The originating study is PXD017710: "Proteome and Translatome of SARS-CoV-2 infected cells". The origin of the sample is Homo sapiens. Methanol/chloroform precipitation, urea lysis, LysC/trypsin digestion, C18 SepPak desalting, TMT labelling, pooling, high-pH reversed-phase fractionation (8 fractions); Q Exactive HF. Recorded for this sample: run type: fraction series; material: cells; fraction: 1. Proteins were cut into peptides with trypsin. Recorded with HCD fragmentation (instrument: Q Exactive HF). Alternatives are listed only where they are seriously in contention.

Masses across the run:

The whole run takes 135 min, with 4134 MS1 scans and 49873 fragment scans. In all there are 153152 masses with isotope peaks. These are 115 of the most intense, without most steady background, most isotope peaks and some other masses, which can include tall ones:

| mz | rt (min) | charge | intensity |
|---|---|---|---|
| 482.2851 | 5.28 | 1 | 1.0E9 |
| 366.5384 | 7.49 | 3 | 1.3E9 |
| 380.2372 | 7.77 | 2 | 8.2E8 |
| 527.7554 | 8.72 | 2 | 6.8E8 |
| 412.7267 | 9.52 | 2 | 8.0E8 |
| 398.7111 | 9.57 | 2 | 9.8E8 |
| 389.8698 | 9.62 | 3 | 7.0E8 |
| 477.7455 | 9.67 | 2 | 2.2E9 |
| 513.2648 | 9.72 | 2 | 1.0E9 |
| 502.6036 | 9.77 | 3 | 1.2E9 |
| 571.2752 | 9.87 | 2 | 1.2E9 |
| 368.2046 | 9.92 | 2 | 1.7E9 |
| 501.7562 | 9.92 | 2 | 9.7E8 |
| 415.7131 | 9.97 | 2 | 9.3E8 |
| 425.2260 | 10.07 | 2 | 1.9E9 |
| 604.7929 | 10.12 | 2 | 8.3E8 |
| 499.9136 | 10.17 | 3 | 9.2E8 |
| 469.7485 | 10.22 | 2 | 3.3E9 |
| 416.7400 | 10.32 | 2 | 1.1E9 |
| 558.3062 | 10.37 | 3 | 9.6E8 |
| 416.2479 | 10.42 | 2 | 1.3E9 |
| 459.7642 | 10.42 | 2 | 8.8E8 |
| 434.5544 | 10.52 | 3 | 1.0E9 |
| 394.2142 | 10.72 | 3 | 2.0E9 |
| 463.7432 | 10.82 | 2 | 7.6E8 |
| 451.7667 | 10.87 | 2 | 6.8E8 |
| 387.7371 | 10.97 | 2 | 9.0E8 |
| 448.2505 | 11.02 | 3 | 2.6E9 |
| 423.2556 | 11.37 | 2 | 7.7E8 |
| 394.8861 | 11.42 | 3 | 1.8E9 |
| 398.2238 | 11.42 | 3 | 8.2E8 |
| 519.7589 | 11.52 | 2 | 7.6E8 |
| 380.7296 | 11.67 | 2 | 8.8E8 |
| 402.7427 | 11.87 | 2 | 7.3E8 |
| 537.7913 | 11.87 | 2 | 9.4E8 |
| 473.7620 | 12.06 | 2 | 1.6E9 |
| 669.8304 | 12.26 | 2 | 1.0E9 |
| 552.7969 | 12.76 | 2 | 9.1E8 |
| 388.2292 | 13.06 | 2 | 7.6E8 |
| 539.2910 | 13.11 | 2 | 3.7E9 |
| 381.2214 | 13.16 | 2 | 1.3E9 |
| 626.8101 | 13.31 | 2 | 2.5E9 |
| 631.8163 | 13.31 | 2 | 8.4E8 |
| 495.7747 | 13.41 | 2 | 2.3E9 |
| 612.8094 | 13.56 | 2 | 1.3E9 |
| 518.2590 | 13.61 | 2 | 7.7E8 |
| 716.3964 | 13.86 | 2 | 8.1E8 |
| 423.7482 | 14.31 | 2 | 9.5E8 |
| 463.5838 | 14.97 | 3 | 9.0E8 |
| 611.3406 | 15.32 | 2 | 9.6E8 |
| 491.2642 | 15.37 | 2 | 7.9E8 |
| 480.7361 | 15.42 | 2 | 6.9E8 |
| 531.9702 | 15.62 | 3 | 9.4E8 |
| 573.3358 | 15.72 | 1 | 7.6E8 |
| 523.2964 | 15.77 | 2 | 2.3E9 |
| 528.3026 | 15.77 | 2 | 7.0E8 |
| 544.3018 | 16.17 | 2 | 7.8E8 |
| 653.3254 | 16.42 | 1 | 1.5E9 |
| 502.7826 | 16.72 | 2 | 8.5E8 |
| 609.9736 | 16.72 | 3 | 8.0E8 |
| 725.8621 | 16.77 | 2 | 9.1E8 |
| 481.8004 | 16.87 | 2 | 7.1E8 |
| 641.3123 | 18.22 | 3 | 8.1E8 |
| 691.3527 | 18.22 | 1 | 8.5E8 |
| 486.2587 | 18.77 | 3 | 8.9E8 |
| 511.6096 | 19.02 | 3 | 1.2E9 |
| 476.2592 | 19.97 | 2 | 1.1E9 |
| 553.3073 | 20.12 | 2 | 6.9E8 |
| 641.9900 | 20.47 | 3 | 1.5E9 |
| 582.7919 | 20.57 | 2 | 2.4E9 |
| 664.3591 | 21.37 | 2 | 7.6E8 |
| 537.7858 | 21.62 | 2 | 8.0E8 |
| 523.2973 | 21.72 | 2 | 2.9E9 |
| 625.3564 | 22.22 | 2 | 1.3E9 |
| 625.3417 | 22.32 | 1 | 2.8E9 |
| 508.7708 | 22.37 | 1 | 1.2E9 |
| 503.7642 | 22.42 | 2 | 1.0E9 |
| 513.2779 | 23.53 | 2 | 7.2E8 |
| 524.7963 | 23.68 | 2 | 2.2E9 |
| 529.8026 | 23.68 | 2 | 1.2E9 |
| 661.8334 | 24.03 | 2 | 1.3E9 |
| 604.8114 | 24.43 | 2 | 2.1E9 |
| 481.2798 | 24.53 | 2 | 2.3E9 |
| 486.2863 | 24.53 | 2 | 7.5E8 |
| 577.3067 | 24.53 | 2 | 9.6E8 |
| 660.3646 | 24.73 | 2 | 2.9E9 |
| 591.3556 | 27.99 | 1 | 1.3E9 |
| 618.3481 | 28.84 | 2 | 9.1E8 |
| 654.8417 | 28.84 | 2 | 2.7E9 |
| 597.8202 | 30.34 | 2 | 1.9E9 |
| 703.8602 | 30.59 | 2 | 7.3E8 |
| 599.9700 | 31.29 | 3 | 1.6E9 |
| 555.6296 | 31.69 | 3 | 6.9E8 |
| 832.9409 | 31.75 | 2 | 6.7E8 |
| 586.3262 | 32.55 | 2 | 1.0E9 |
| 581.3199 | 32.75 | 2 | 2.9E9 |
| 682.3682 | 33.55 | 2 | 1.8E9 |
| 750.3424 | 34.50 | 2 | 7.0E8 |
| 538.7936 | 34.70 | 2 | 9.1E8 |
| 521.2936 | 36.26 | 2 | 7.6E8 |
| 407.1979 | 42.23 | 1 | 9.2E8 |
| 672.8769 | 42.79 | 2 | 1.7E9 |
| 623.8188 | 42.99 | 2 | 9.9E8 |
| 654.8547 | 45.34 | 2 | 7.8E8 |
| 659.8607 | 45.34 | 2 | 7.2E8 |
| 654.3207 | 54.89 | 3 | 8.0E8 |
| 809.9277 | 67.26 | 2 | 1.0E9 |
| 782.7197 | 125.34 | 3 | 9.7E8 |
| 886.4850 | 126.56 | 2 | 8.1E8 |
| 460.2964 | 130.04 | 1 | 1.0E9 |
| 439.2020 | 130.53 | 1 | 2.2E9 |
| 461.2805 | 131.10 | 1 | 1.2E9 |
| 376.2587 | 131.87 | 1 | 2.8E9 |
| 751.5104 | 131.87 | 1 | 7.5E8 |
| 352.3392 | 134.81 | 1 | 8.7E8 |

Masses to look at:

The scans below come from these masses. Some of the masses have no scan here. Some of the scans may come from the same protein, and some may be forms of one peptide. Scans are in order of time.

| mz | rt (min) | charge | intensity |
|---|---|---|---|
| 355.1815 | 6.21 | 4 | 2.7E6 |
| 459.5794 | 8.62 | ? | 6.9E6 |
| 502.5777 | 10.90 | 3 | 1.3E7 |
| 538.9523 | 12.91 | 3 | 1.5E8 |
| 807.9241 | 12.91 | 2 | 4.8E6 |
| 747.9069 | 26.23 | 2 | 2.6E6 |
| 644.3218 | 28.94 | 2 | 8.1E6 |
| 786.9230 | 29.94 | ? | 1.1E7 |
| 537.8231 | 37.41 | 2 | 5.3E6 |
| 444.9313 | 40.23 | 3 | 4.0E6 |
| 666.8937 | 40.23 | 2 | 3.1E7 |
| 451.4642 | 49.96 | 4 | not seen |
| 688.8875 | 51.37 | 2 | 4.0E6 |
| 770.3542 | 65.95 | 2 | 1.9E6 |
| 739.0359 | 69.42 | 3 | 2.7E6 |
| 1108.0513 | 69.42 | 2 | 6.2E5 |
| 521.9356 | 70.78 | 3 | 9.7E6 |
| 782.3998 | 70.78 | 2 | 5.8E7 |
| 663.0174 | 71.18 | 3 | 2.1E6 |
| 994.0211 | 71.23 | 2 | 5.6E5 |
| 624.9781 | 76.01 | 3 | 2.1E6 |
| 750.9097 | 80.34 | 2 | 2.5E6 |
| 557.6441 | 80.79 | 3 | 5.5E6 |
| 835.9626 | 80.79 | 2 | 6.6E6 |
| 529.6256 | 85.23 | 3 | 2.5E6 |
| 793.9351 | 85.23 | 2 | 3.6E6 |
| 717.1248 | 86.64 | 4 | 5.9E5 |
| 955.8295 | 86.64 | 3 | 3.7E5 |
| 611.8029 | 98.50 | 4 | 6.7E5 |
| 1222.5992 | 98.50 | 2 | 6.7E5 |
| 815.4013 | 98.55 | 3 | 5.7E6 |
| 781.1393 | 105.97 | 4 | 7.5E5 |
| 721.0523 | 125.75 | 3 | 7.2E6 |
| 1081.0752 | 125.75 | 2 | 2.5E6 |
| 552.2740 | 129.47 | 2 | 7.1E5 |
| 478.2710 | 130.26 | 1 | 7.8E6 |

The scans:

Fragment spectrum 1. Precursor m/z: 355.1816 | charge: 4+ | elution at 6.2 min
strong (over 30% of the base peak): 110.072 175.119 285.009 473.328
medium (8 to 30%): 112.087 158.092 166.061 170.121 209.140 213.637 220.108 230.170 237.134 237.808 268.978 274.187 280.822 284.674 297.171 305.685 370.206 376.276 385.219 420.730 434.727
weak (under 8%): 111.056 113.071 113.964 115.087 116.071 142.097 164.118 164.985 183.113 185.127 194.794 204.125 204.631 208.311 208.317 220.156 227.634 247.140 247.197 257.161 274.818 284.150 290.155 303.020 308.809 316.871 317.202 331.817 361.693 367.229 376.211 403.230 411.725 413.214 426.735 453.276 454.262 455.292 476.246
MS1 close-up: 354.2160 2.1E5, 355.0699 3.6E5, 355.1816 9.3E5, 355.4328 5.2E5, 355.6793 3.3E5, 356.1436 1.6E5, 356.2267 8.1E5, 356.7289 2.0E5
Plausible peptides:
  [TMT6plex]-SHREEM[Oxidation]EVR, 0.99
Fragment annotation:
ion	m/z
H immonium	110.07
R-17 immonium	112.09
y1-17	158.09
y1	175.12
b3^3+	204.13
b2^2+	227.63
tag ion	230.17
b4^3+	247.14
y2-17	257.16
y2	274.19
b5^3+	290.16
b3-17^2+	297.17
b3^2+	305.69
b1	317.20
b4-17^2+	361.69
b4^2+	370.21
y3-18	385.22
y3	403.23
b5^2+	434.73
b2	454.26

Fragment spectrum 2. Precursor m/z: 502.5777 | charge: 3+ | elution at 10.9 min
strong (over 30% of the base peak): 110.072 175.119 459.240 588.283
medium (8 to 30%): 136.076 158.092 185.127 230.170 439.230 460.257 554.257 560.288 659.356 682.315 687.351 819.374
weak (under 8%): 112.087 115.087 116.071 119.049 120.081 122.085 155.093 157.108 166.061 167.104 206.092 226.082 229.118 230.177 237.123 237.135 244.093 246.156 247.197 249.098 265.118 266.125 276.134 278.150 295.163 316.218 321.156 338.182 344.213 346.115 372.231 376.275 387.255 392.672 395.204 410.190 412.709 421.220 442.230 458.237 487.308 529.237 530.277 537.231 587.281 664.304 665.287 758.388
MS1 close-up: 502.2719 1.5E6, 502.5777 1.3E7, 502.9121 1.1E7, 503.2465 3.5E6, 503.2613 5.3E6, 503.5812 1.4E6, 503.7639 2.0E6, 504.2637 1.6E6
Plausible peptides:
  [TMT6plex]-NDEVHQDTYR, 0.99
Fragment annotation:
ion	m/z
H immonium	110.07
R-17 immonium	112.09
Y immonium	136.08
y1-18	157.11
y1-17	158.09
y1	175.12
internal EV	229.12
tag ion	230.17
internal TY-28	237.12
internal VH	237.14
internal QD	244.09
internal TY	265.12
internal HQ	266.13
a1	316.22
y2-17	321.16
y2	338.18
b1	344.21
y6^2+	410.19
b5^2+	412.71
y3-18	421.22
y3	439.23
b2	459.24
y4-17	537.23
y4	554.26
a3	560.29
b3	588.28
a4	659.36
y5-18	664.30
y5-17	665.29
y5	682.32
b4	687.35
y6	819.37

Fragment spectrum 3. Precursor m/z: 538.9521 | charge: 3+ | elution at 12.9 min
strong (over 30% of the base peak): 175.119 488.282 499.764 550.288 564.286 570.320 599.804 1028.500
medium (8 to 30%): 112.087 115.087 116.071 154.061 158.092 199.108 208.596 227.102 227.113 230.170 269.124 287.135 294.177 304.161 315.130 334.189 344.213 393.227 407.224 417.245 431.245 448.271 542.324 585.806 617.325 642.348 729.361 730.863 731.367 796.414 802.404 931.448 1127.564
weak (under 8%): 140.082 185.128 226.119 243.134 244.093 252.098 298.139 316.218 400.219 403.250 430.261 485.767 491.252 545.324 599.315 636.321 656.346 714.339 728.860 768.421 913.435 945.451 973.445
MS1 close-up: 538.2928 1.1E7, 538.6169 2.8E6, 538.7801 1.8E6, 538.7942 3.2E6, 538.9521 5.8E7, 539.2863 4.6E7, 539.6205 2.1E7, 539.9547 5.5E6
Plausible peptides:
  [TMT6plex]-NSRPEANEALER, 0.99
Fragment annotation:
ion	m/z
R-17 immonium	112.09
y1-17	158.09
y1	175.12
internal AL	185.13
internal PE-28	199.11
internal PE	227.10
tag ion	230.17
internal LE	243.13
internal NE	244.09
y2-17	287.14
b3^2+	294.18
internal PEA	298.14
y2	304.16
internal EAN	315.13
a1	316.22
b4-17^2+	334.19
b1	344.21
y3-17	400.22
a2	403.25
b5^2+	407.22
y3	417.25
b2	431.25
y4	488.28
b7-17^2+	491.25
b7^2+	499.76
b8^2+	564.29
b3-17	570.32
y5-18	599.32
b9^2+	599.80
y5	617.33
y11^2+	636.32
b10^2+	656.35
y6-17	714.34
y6	731.37
b5-17	796.41
y7	802.40
y8-18	913.44
y8	931.45
y9	1028.50
b8	1127.56

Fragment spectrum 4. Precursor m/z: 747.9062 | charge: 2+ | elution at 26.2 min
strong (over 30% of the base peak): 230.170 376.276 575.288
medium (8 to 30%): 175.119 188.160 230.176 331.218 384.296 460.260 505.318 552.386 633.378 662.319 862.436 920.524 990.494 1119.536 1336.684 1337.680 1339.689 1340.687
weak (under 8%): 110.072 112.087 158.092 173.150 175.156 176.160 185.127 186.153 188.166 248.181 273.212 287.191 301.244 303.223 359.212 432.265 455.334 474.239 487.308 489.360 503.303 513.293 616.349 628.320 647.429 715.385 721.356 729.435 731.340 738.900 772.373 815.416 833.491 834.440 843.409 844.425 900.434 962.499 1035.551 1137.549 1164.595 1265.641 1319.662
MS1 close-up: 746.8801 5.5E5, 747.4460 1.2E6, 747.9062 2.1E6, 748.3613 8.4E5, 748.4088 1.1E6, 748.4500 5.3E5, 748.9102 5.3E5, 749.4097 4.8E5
Plausible peptides:
  [TMT6plex]-TEDSSLQEK[TMT6plex], 0.99
Fragment annotation:
ion	m/z
tag ion	230.17
a1	303.22
b1	331.22
y1	376.28
a2	432.27
b2	460.26
y2-18	487.31
y2	505.32
b3	575.29
y3-17	616.35
y3	633.38
b4	662.32
y4-17	729.44
b5-18	731.34
parent-18^2+	738.90
y5	833.49
a6	834.44
b6-18	844.43
b6	862.44
y6	920.52
a7	962.50
b7	990.49
y7	1035.55
b8	1119.54
y8	1164.60

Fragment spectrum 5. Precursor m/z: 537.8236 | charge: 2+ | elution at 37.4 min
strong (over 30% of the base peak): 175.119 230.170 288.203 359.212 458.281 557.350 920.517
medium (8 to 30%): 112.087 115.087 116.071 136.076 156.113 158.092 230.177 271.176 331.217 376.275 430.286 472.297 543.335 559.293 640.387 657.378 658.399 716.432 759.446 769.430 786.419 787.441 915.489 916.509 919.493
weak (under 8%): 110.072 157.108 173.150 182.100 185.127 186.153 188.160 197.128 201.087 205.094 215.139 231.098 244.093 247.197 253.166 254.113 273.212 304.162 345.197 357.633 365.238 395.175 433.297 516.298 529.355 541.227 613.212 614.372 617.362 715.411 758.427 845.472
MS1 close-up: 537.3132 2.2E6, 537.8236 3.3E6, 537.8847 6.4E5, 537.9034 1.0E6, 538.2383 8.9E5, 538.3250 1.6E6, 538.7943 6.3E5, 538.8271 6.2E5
Plausible peptides:
  [TMT6plex]-EVVTEIR, 0.99
Fragment annotation:
ion	m/z
R-17 immonium	112.09
y1-18	157.11
y1-17	158.09
y1	175.12
tag ion	230.17
internal TE	231.10
y2-17	271.18
y2	288.20
a1	331.22
b1	359.21
a2	430.29
b2	458.28
a3	529.36
b3	557.35
y5	617.36
b4-18	640.39
b4	658.40
y6	716.43
a5	759.45
b5-18	769.43
b5	787.44

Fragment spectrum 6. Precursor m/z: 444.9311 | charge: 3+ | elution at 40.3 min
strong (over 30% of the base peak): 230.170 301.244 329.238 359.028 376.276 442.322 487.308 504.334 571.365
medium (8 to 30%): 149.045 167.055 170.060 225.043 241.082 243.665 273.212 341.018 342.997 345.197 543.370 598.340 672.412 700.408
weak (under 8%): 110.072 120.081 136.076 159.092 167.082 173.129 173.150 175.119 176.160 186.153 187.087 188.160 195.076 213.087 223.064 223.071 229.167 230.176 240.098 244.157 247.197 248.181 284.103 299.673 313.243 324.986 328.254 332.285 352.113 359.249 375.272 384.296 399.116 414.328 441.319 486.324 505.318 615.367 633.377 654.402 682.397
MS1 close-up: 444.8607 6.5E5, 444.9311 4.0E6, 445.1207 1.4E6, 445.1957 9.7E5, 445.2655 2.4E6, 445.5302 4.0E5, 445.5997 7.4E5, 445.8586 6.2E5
Plausible peptides:
  [TMT6plex]-VLEEEQK[TMT6plex], 0.99
Fragment annotation:
ion	m/z
tag ion	230.17
y2-17^2+	244.16
a1	301.24
b1	329.24
y1-17	359.25
y1	376.28
a2	414.33
b2	442.32
y2-18	486.32
y2-17	487.31
y2	504.33
a3	543.37
b3	571.37
y3-18	615.37
y3	633.38
a4	672.41
b4-18	682.40
b4	700.41

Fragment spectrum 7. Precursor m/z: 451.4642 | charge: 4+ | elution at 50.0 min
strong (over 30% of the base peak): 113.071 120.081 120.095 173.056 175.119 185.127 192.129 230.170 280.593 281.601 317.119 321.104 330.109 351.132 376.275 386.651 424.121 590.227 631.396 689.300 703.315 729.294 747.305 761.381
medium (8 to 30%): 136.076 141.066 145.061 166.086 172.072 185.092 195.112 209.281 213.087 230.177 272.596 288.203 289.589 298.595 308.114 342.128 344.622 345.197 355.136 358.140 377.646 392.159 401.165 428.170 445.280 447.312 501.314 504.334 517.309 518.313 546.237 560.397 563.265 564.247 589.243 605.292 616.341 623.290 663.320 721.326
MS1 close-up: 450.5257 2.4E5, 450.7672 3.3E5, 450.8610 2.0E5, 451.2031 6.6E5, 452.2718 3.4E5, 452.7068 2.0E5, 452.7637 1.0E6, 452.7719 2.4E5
Plausible peptides: no reliable match

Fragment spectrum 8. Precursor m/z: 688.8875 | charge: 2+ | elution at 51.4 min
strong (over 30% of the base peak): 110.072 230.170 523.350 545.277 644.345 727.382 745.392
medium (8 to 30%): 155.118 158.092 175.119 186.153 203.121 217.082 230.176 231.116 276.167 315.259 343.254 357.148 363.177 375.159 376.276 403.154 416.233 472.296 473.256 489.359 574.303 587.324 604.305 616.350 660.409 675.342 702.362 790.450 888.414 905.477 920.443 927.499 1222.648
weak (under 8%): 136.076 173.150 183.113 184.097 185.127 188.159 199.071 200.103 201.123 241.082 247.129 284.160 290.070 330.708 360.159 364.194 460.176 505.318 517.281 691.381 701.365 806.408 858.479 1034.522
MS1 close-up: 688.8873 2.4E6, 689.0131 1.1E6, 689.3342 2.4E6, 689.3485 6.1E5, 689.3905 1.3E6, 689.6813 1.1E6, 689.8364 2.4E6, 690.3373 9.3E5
Plausible peptides:
  [TMT6plex]-IEDGEDLK[TMT6plex], 0.99
Fragment annotation:
ion	m/z
tag ion	230.17
a1	315.26
b1	343.25
y1	376.28
b2	472.30
y2	489.36
b3	587.32
a4	616.35
b4	644.35
y5	790.45
b6	888.41
y6	905.48
y7	1034.52
Probably co-isolated: [TMT6plex]-ADEVTLSEAGSTAGAAETR (3+, m/z 689.01): y1 175.12, y2 276.17, b2 416.23, b3 545.28, y6 604.31, y7 675.34, b5 745.39, b6 858.48, y10 920.44

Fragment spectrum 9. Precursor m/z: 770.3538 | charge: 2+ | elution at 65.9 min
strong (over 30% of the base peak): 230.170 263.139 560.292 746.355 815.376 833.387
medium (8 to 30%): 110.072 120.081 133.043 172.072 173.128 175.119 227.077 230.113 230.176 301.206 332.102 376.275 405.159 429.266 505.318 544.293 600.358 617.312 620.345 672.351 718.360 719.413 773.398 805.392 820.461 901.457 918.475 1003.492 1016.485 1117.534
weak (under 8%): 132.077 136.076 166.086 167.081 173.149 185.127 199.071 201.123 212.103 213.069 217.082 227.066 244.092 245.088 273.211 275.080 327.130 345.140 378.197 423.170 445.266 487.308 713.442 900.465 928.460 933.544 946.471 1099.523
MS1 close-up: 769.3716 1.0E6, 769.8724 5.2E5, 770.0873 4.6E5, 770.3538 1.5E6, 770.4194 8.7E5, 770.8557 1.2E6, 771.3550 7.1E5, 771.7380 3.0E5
Plausible peptides:
  [TMT6plex]-AGSDGESIGNC[Carbamidomethyl]PF, 0.99
Fragment annotation:
ion	m/z
F immonium	120.08
C(cam) immonium	133.04
y1	166.09
tag ion	230.17
y2	263.14
a1	273.21
b1	301.21
internal GNC[Carbamidomethyl]	332.10
y3-18	405.16
y3	423.17
b3	445.27
b4	560.29
b5	617.31
a6	718.36
b6	746.36
a7	805.39
b7-18	815.38
b7	833.39
a8	918.48
b8-18	928.46
b8	946.47
b9	1003.49
b10-18	1099.52
b10	1117.53

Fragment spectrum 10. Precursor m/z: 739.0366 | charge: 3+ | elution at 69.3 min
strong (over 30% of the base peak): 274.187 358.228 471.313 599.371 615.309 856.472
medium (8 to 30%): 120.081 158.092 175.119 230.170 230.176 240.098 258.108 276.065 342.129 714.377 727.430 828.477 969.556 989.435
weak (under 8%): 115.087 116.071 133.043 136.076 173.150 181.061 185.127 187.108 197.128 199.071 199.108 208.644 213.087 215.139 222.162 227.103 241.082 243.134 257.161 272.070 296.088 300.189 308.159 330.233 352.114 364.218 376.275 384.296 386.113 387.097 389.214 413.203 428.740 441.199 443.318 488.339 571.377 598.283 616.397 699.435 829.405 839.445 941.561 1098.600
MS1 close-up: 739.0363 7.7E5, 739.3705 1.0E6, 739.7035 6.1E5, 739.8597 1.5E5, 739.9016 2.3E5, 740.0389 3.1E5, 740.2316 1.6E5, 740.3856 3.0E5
Plausible peptides:
  [TMT6plex]-QIQQELEQC[Carbamidomethyl]DVPEDVR, 0.99
Fragment annotation:
ion	m/z
C(cam) immonium	133.04
y1-17	158.09
y1	175.12
internal VP	197.13
internal PE-28	199.11
internal EL-28	215.14
internal PE	227.10
tag ion	230.17
internal QE-18	240.10
internal EL	243.13
y2-17	257.16
internal QE	258.11
y2	274.19
internal C[Carbamidomethyl]D	276.07
y5^2+	308.16
a1	330.23
internal PED	342.13
b1	358.23
y3	389.21
internal DVPE	441.20
a2	443.32
b2	471.31
a3	571.38
y5-17	598.28
b3	599.37
y5	615.31
a4	699.44
y6	714.38
b4	727.43
a5	828.48
y7	829.41
b5-17	839.45
b5	856.47
a6	941.56
b6	969.56
y8	989.44
b7	1098.60

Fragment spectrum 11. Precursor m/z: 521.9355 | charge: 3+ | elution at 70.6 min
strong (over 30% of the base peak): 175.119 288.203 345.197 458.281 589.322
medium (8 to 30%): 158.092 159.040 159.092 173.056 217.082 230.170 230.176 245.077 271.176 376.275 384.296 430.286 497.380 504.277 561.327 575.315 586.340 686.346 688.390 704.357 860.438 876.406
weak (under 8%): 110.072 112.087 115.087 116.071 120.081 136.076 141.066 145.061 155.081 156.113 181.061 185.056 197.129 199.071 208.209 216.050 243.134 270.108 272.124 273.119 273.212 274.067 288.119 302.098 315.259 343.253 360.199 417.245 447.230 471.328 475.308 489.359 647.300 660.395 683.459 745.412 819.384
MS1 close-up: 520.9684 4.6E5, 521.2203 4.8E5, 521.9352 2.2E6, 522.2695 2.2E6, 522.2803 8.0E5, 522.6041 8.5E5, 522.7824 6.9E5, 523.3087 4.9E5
Plausible peptides:
  [TMT6plex]-DLMVGDEASELR, 0.99
Fragment annotation:
ion	m/z
R-17 immonium	112.09
internal GD-28	145.06
y1-17	158.09
internal GD	173.06
y1	175.12
internal SE-18	199.07
internal SE	217.08
tag ion	230.17
internal EL	243.13
internal DE	245.08
internal EAS-18	270.11
y2-17	271.18
internal VGD	272.12
internal EAS	288.12
y2	288.20
internal GDE	302.10
b1	345.20
y3	417.25
a2	430.29
b2	458.28
y4	504.28
a3	561.33
y5	575.32
b3	589.32
a4	660.40
y6-18	686.35
b4	688.39
y6	704.36
b5	745.41
y7	819.38
b6	860.44
y8	876.41

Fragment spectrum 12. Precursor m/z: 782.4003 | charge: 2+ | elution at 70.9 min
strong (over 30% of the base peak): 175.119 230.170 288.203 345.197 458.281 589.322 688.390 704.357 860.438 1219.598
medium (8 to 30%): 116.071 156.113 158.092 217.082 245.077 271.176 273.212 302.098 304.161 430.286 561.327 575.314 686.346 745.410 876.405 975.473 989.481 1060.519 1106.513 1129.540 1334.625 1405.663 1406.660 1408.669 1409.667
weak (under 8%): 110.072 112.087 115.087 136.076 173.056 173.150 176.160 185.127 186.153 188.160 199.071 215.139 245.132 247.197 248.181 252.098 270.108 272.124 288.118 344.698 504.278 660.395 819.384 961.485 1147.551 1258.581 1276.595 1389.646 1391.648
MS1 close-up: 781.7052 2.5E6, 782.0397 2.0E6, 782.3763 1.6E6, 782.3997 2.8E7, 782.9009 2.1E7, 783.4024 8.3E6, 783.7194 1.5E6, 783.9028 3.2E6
Same neutral mass as scan 11, at another charge and at about the same time. Shared peaks include that scan's b6, y1, y2, y4, y5, y6, y7 and y8.
Plausible peptides:
  [TMT6plex]-DLMVGDEASELR, 0.99
Fragment annotation:
ion	m/z
R-17 immonium	112.09
y1-17	158.09
internal GD	173.06
y1	175.12
internal SE-18	199.07
internal SE	217.08
tag ion	230.17
internal DE	245.08
internal LM	245.13
internal EAS-18	270.11
y2-17	271.18
internal VGD	272.12
internal EAS	288.12
y2	288.20
internal GDE	302.10
b1	345.20
a2	430.29
b2	458.28
y4	504.28
a3	561.33
y5	575.31
b3	589.32
a4	660.40
y6-18	686.35
b4	688.39
y6	704.36
b5	745.41
y7	819.38
b6	860.44
y8	876.41
a7	961.49
y9	975.47
b7	989.48
b8	1060.52
y10	1106.51
b9-18	1129.54
b9	1147.55
y11	1219.60
b10-18	1258.58
b10	1276.60

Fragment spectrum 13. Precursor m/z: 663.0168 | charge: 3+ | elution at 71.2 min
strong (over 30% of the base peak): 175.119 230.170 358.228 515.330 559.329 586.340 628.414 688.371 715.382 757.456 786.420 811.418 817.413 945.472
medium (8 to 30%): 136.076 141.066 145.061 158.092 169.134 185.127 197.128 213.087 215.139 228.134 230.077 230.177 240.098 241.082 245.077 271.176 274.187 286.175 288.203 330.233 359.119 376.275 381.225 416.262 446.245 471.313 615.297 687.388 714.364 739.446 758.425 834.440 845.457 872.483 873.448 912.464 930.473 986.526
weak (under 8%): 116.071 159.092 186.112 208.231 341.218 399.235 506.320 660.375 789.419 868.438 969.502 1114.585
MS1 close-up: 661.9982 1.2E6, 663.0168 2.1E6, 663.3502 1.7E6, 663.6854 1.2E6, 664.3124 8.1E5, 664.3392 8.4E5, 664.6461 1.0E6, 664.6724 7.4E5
Plausible peptides:
  [TMT6plex]-QLDEASGANDEIVQLR, 0.99
Fragment annotation:
ion	m/z
internal SG	145.06
y1-17	158.09
y1	175.12
internal VQ	228.13
internal ND	230.08
tag ion	230.17
internal DE	245.08
y2-17	271.18
y2	288.20
a1	330.23
internal IVQ	341.22
b1	358.23
internal NDE	359.12
y3-17	399.24
y3	416.26
b2	471.31
y4	515.33
b3	586.34
y5	628.41
a4	687.39
b4	715.38
y6-18	739.45
y6	757.46
a5	758.43
b5	786.42
a6	845.46
y7	872.48
b6	873.45
b7-18	912.46
b7	930.47
y8-17	969.50
y8	986.53
y10	1114.59

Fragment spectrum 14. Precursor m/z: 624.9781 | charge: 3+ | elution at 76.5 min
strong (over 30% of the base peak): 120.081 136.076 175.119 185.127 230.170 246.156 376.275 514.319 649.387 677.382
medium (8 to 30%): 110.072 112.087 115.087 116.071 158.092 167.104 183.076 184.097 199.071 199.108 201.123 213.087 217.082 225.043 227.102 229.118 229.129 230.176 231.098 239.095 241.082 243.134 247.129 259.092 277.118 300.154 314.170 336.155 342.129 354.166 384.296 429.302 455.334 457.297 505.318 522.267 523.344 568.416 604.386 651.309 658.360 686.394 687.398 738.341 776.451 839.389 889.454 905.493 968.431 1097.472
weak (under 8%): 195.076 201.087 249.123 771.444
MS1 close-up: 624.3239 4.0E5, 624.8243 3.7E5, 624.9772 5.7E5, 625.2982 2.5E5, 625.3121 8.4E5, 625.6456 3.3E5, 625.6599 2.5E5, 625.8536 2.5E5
Plausible peptides:
  [TMT6plex]-GGLGYVEETSEFEAR, 0.99
Fragment annotation:
ion	m/z
R-17 immonium	112.09
F immonium	120.08
Y immonium	136.08
y1-17	158.09
y1	175.12
internal EA-18	183.08
internal SE-18	199.07
internal EA	201.09
internal VE-28	201.12
internal ET-18	213.09
internal SE	217.08
internal VE	229.12
y2-17	229.13
tag ion	230.17
internal ET	231.10
internal EE-18	241.08
y2	246.16
internal EF-28	249.12
internal EE	259.09
internal EF	277.12
a3	429.30
b3	457.30
b4	514.32
y4	522.27
a5	649.39
y5	651.31
b5	677.38
y6	738.34
b6	776.45
y7	839.39
b7	905.49
y8	968.43
y9	1097.47

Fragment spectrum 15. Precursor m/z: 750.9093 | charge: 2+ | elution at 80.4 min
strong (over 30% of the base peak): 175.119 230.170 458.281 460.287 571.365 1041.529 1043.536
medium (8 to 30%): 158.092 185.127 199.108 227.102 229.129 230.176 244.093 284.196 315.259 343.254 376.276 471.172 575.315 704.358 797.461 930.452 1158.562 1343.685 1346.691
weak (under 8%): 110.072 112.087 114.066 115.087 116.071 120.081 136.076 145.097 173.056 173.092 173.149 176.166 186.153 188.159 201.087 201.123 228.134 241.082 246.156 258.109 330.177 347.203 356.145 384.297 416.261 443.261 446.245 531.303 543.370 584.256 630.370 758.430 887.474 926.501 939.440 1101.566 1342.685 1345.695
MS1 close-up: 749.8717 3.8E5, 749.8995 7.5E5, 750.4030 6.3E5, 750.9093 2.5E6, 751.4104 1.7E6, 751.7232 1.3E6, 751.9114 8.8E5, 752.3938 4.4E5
Plausible peptides:
  [TMT6plex]-LDLPEEDITAR, 0.99
Fragment annotation:
ion	m/z
R-17 immonium	112.09
internal TA-28	145.10
y1-17	158.09
internal TA	173.09
y1	175.12
internal PE-28	199.11
internal PE	227.10
y2-17	229.13
tag ion	230.17
y2	246.16
a1	315.26
y3-17	330.18
b1	343.25
y3	347.20
internal PEE	356.15
y4-17	443.26
b2	458.28
y4	460.29
internal PEED	471.17
a3	543.37
b3	571.37
y5	575.32
internal PEEDI	584.26
y6	704.36
b5	797.46
b6	926.50
y8	930.45
b7	1041.53
y9	1043.54
y10	1158.56

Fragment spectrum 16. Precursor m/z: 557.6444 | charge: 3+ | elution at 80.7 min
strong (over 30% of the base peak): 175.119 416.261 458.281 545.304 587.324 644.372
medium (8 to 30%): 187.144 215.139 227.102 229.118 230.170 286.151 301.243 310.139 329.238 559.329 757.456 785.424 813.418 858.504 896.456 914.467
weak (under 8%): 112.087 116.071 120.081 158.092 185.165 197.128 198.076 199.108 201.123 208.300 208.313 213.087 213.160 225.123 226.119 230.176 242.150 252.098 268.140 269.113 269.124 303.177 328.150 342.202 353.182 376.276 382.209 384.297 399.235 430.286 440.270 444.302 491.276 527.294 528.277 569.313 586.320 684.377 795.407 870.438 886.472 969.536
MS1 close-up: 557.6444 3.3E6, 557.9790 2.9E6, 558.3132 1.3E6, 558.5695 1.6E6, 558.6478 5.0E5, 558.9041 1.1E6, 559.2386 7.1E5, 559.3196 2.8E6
Plausible peptides:
  [TMT6plex]-VEEPETLVELQR, 0.99
Fragment annotation:
ion	m/z
R-17 immonium	112.09
y1-17	158.09
y1	175.12
internal LV-28	185.17
internal TL-28	187.14
internal TL-18	197.13
internal EP-28	199.11
internal VE-28	201.12
internal LV	213.16
internal TL	215.14
internal EP	227.10
internal VE	229.12
tag ion	230.17
internal LQ	242.15
y2-17	286.15
a1	301.24
y2	303.18
internal PET-18	310.14
internal PET	328.15
b1	329.24
internal LVE	342.20
y3-17	399.24
y3	416.26
a2	430.29
b2-18	440.27
b2	458.28
y4-18	527.29
y4-17	528.28
y4	545.30
a3	559.33
b3-18	569.31
b3	587.32
y5	644.37
b4	684.38
y6	757.46
a5	785.42
b5-18	795.41
b5	813.42
y7	858.50
a6	886.47
b6-18	896.46
b6	914.47
y8-18	969.54

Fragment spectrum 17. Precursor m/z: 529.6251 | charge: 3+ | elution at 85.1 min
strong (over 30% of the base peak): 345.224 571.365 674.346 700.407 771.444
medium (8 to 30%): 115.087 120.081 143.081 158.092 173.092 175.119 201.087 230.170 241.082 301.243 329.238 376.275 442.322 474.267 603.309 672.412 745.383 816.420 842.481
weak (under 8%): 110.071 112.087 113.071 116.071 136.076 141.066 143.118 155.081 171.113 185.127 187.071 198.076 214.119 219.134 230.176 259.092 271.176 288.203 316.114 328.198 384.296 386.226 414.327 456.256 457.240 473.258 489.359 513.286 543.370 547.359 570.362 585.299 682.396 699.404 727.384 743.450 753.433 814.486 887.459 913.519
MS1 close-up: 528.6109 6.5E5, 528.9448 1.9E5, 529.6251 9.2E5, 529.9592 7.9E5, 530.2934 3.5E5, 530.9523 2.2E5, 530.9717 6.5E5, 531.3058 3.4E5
Plausible peptides:
  [TMT6plex]-VLEEAAAAEEGLR, 0.99
Fragment annotation:
ion	m/z
R-17 immonium	112.09
internal AA-28	115.09
internal AA	143.08
internal GL-28	143.12
y1-17	158.09
internal GL	171.11
internal EA-28	173.09
y1	175.12
internal EG	187.07
internal EA	201.09
internal AAA	214.12
tag ion	230.17
internal EE-18	241.08
internal EE	259.09
y2-17	271.18
y2	288.20
a1	301.24
internal EEG	316.11
y3-17	328.20
b1	329.24
y3	345.22
a2	414.33
b2	442.32
y4-18	456.26
y4-17	457.24
y4	474.27
a3	543.37
b3	571.37
y5-18	585.30
y5	603.31
a4	672.41
y6	674.35
b4-18	682.40
b4	700.41
a5	743.45
y7	745.38
b5-18	753.43
b5	771.44
a6	814.49
y8	816.42
b6	842.48
y9	887.46
b7	913.52

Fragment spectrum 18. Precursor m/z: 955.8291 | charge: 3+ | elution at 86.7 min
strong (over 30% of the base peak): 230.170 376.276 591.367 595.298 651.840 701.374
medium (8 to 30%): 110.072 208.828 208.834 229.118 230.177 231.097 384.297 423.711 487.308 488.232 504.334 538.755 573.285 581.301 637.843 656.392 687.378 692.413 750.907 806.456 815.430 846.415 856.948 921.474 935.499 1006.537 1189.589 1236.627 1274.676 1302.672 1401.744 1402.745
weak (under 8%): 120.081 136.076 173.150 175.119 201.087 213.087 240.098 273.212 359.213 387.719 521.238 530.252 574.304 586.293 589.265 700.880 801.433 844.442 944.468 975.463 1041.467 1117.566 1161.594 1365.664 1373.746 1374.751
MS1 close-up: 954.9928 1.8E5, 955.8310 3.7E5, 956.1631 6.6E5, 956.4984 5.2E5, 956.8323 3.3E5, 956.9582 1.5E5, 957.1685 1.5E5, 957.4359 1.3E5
Plausible peptides:
  [TMT6plex]-ESREDETLLVVETEAENTSQK[TMT6plex], 0.99
Fragment annotation:
ion	m/z
internal EA	201.09
internal ET-18	213.09
internal VE	229.12
tag ion	230.17
internal ET	231.10
b1	359.21
y1	376.28
b5^2+	423.71
y2-17	487.31
b6^2+	488.23
y2	504.33
b7^2+	538.76
b8-18^2+	586.29
y3	591.37
b8^2+	595.30
b9^2+	651.84
y4	692.41
b10^2+	701.37
b11^2+	750.91
y5	806.46
b12^2+	815.43
b5	846.42
b13-18^2+	856.95
b14-18^2+	921.47
y6	935.50
b6	975.46
y7	1006.54
y8-18	1117.57
a8	1161.59
b8	1189.59
y9	1236.63
a9	1274.68
b9	1302.67
y10	1365.66
a10	1373.75
a10 iso1	1374.75
b10	1401.74
b10 iso1	1402.75

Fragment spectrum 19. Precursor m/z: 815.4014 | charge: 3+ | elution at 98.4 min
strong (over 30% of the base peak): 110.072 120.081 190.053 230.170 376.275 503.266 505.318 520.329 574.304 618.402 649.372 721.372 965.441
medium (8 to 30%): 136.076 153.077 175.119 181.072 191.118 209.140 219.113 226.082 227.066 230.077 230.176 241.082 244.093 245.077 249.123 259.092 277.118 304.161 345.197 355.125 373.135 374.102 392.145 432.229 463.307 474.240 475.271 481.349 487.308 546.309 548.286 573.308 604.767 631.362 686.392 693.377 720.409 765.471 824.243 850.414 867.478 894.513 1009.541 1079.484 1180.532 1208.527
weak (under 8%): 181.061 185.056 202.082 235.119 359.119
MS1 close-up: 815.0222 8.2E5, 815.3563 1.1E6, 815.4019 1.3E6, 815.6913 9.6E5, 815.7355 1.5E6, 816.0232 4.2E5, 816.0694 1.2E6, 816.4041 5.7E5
Plausible peptides:
  [TMT6plex]-DSAAFEDNEVQDEFLEK[TMT6plex], 0.99
Fragment annotation:
ion	m/z
F immonium	120.08
internal AF-28	191.12
internal DN-28	202.08
internal AF	219.11
internal NE-18	226.08
internal ED-18	227.07
internal DN	230.08
tag ion	230.17
internal NE	244.09
internal ED	245.08
internal FE-28	249.12
internal FE	277.12
b1	345.20
internal QDE-18	355.13
internal EDN	359.12
internal QDE	373.14
y1	376.28
internal FED	392.15
b2	432.23
a3	475.27
y2-18	487.31
b3	503.27
y2	505.32
a4	546.31
b4	574.30
y3	618.40
a5	693.38
b5	721.37
y4	765.47
b6	850.41
y5	894.51
b7	965.44
y6	1009.54
b8	1079.48
a9	1180.53
b9	1208.53

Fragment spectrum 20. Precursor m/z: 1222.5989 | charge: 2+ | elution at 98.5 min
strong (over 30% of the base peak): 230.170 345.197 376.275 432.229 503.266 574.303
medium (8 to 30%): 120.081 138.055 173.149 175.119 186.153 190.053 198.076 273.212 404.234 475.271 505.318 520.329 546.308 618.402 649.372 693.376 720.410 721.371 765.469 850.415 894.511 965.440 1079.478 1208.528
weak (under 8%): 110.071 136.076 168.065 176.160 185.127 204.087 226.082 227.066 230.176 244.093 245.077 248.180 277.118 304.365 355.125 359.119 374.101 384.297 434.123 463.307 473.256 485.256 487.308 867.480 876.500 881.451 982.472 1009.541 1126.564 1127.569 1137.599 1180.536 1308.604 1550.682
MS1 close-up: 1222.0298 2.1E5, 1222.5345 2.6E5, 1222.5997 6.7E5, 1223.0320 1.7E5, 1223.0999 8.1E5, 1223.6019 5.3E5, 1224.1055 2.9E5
The same neutral mass as scan 19, in a different charge state and at about the same time. Recurring here: that scan's b8, b9, y1, y2, y3, y4, y5 and y6.
Plausible peptides:
  [TMT6plex]-DSAAFEDNEVQDEFLEK[TMT6plex], 0.99
Fragment annotation:
ion	m/z
F immonium	120.08
internal NE-18	226.08
internal ED-18	227.07
tag ion	230.17
internal NE	244.09
internal ED	245.08
internal FE	277.12
b1	345.20
internal EDN	359.12
y1	376.28
a2	404.23
b2	432.23
a3	475.27
b3-18	485.26
y2-18	487.31
b3	503.27
y2	505.32
a4	546.31
b4	574.30
y3	618.40
a5	693.38
b5	721.37
y4	765.47
b6	850.42
y5-18	876.50
y5	894.51
b7	965.44
y6	1009.54
b8	1079.48
y7	1137.60
a9	1180.54
b9	1208.53
b12	1550.68

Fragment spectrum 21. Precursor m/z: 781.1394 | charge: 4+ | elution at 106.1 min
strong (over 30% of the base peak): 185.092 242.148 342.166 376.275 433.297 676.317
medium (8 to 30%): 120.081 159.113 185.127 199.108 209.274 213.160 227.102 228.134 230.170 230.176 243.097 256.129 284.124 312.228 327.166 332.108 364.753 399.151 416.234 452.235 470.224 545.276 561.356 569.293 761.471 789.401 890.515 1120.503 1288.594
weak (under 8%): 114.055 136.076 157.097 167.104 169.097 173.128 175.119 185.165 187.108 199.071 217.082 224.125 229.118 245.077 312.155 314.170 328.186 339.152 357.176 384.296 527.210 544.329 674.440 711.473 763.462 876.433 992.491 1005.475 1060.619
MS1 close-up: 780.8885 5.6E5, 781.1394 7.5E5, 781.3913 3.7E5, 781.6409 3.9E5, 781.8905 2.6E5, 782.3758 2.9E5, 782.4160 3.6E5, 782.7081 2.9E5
Plausible peptides:
  [TMT6plex]-ADEMLSEDVSVEPEGDQGLESLQGK[TMT6plex] isolated at M+1, 0.99
Fragment annotation:
ion	m/z
tag ion	230.17
internal PEG	284.12
internal SED	332.11
y1	376.28
internal PEGD	399.15
b2	416.23
y2	433.30
internal PEGDQ	527.21
y3-17	544.33
b3	545.28
y3	561.36
y4	674.44
b4	676.32
y5	761.47
b5	789.40
b6	876.43
y6	890.52
b7	1005.48
y8	1060.62
b8	1120.50
b10-18	1288.59

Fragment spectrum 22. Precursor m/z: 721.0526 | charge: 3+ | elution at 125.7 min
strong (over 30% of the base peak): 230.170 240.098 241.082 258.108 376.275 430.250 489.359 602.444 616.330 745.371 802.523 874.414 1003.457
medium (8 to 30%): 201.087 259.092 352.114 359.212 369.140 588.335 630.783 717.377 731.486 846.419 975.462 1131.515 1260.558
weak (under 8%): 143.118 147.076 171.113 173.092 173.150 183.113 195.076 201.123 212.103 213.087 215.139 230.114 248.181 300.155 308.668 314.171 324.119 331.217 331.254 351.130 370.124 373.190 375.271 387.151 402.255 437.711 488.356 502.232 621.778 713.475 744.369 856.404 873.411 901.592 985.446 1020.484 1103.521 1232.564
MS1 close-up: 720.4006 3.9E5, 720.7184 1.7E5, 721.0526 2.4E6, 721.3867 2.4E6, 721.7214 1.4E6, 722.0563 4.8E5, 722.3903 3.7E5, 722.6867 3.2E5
Plausible peptides:
  [TMT6plex]-EAWEEEQEVAELLK[TMT6plex], 0.99
Fragment annotation:
ion	m/z
internal VA-28	143.12
internal VA	171.11
internal AE-28	173.09
internal AE	201.09
internal EQ-28	230.11
tag ion	230.17
internal EQ-18	240.10
internal EE-18	241.08
internal EQ	258.11
internal EE	259.09
internal EVA	300.16
internal AEL	314.17
a1	331.22
b1	359.21
internal EEQ-18	369.14
y1	376.28
internal EEQ	387.15
a2	402.26
b2	430.25
y2	489.36
a3	588.34
y3	602.44
b3	616.33
y4-18	713.48
a4	717.38
y4	731.49
b4	745.37
y5	802.52
a5	846.42
b5-18	856.40
b5	874.41
y6	901.59
a6	975.46
b6-18	985.45
b6	1003.46
a7	1103.52
b7	1131.52
a8	1232.56
b8	1260.56

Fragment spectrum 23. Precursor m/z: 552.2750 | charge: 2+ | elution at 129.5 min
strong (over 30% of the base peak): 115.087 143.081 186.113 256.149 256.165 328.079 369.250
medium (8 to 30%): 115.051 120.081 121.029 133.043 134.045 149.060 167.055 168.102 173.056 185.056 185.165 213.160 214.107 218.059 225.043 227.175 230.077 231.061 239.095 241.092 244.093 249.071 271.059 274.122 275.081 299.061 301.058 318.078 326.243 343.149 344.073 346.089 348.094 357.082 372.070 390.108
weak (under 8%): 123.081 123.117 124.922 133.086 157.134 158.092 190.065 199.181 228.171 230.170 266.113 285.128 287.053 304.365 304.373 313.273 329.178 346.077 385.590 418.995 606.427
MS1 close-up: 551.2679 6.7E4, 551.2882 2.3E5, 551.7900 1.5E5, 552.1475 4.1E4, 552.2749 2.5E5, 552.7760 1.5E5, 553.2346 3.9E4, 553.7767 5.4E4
Plausible peptides: unassigned

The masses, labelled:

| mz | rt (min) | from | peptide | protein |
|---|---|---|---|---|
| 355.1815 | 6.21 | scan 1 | [TMT6plex]-SHREEM[Oxidation]EVR | CBFB |
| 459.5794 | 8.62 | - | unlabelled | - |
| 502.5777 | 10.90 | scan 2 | [TMT6plex]-NDEVHQDTYR | TBC1D22A |
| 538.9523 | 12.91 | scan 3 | [TMT6plex]-NSRPEANEALER | CLIC4 |
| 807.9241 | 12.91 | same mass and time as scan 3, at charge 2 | [TMT6plex]-NSRPEANEALER | CLIC4 |
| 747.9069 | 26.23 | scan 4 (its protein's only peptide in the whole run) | [TMT6plex]-TEDSSLQEK[TMT6plex] | MICAL3 (rests on one peptide) |
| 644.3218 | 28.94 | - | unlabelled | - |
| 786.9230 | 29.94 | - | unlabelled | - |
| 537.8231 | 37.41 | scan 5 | [TMT6plex]-EVVTEIR | NOB1 |
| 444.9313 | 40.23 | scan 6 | [TMT6plex]-VLEEEQK[TMT6plex] | COQ9 |
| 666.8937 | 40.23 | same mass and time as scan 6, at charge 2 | [TMT6plex]-VLEEEQK[TMT6plex] | COQ9 |
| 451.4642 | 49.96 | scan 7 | unlabelled | - |
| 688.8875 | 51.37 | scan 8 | [TMT6plex]-IEDGEDLK[TMT6plex] | MYO9B |
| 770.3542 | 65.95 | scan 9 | [TMT6plex]-AGSDGESIGNC[Carbamidomethyl]PF | CLIC4 (or a close relative) |
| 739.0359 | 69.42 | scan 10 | [TMT6plex]-QIQQELEQC[Carbamidomethyl]DVPEDVR | NOB1 |
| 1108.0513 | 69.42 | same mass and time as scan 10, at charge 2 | [TMT6plex]-QIQQELEQC[Carbamidomethyl]DVPEDVR | NOB1 |
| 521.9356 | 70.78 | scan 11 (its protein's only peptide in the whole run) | [TMT6plex]-DLMVGDEASELR | ACTR2 (rests on one peptide) |
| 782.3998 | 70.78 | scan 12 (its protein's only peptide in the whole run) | [TMT6plex]-DLMVGDEASELR | ACTR2 (rests on one peptide) |
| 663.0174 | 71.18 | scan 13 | [TMT6plex]-QLDEASGANDEIVQLR | CIT |
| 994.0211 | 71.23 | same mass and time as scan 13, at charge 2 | [TMT6plex]-QLDEASGANDEIVQLR | CIT |
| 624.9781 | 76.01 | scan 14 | [TMT6plex]-GGLGYVEETSEFEAR | BAZ1B |
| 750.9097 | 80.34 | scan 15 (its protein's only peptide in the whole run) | [TMT6plex]-LDLPEEDITAR | NBEAL1 (rests on one peptide) |
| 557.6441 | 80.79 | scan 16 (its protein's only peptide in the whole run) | [TMT6plex]-VEEPETLVELQR | ATPAF2 (rests on one peptide) |
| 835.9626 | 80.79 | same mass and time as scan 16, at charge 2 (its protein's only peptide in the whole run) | [TMT6plex]-VEEPETLVELQR | ATPAF2 (rests on one peptide) |
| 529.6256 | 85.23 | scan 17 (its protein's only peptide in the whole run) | [TMT6plex]-VLEEAAAAEEGLR | DAPK3 (rests on one peptide) |
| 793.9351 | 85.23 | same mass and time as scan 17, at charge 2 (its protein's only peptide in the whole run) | [TMT6plex]-VLEEAAAAEEGLR | DAPK3 (rests on one peptide) |
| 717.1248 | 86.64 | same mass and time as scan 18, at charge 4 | [TMT6plex]-ESREDETLLVVETEAENTSQK[TMT6plex] | MYO9B |
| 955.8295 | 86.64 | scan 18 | [TMT6plex]-ESREDETLLVVETEAENTSQK[TMT6plex] | MYO9B |
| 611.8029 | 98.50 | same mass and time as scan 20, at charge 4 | [TMT6plex]-DSAAFEDNEVQDEFLEK[TMT6plex] | BAZ1B |
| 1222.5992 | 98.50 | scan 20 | [TMT6plex]-DSAAFEDNEVQDEFLEK[TMT6plex] | BAZ1B |
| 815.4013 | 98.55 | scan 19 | [TMT6plex]-DSAAFEDNEVQDEFLEK[TMT6plex] | BAZ1B |
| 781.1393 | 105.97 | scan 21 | [TMT6plex]-ADEMLSEDVSVEPEGDQGLESLQGK[TMT6plex] isolated at M+1 | WNK1 |
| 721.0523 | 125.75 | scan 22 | [TMT6plex]-EAWEEEQEVAELLK[TMT6plex] | BAZ1B |
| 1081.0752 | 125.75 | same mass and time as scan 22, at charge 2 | [TMT6plex]-EAWEEEQEVAELLK[TMT6plex] | BAZ1B |
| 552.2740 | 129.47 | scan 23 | unlabelled | - |
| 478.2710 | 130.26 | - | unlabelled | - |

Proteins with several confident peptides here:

- Scans 3 and 9: 2 peptides of Chloride intracellular channel protein 4 (CLIC4, Q9Y696). These scans cover residues 25-37 and 131-142 of its 253 residues. 1 of the peptides could also come from a close relative.
- Scans 5 and 10: 2 peptides of RNA-binding protein NOB1 (NOB1, Q9ULX3). These scans cover residues 32-38 and 216-231 of its 412 residues.
- Scans 8 and 18: 2 peptides of Unconventional myosin-IXb (MYO9B, Q13459). These scans cover residues 371-378 and 1196-1216 of its 2157 residues.
- Scans 14, 19, 20 and 22: 3 peptides of Tyrosine-protein kinase BAZ1B (BAZ1B, Q9UIG0). These scans cover residues 64-77, 715-731 and 1069-1083 of its 1483 residues.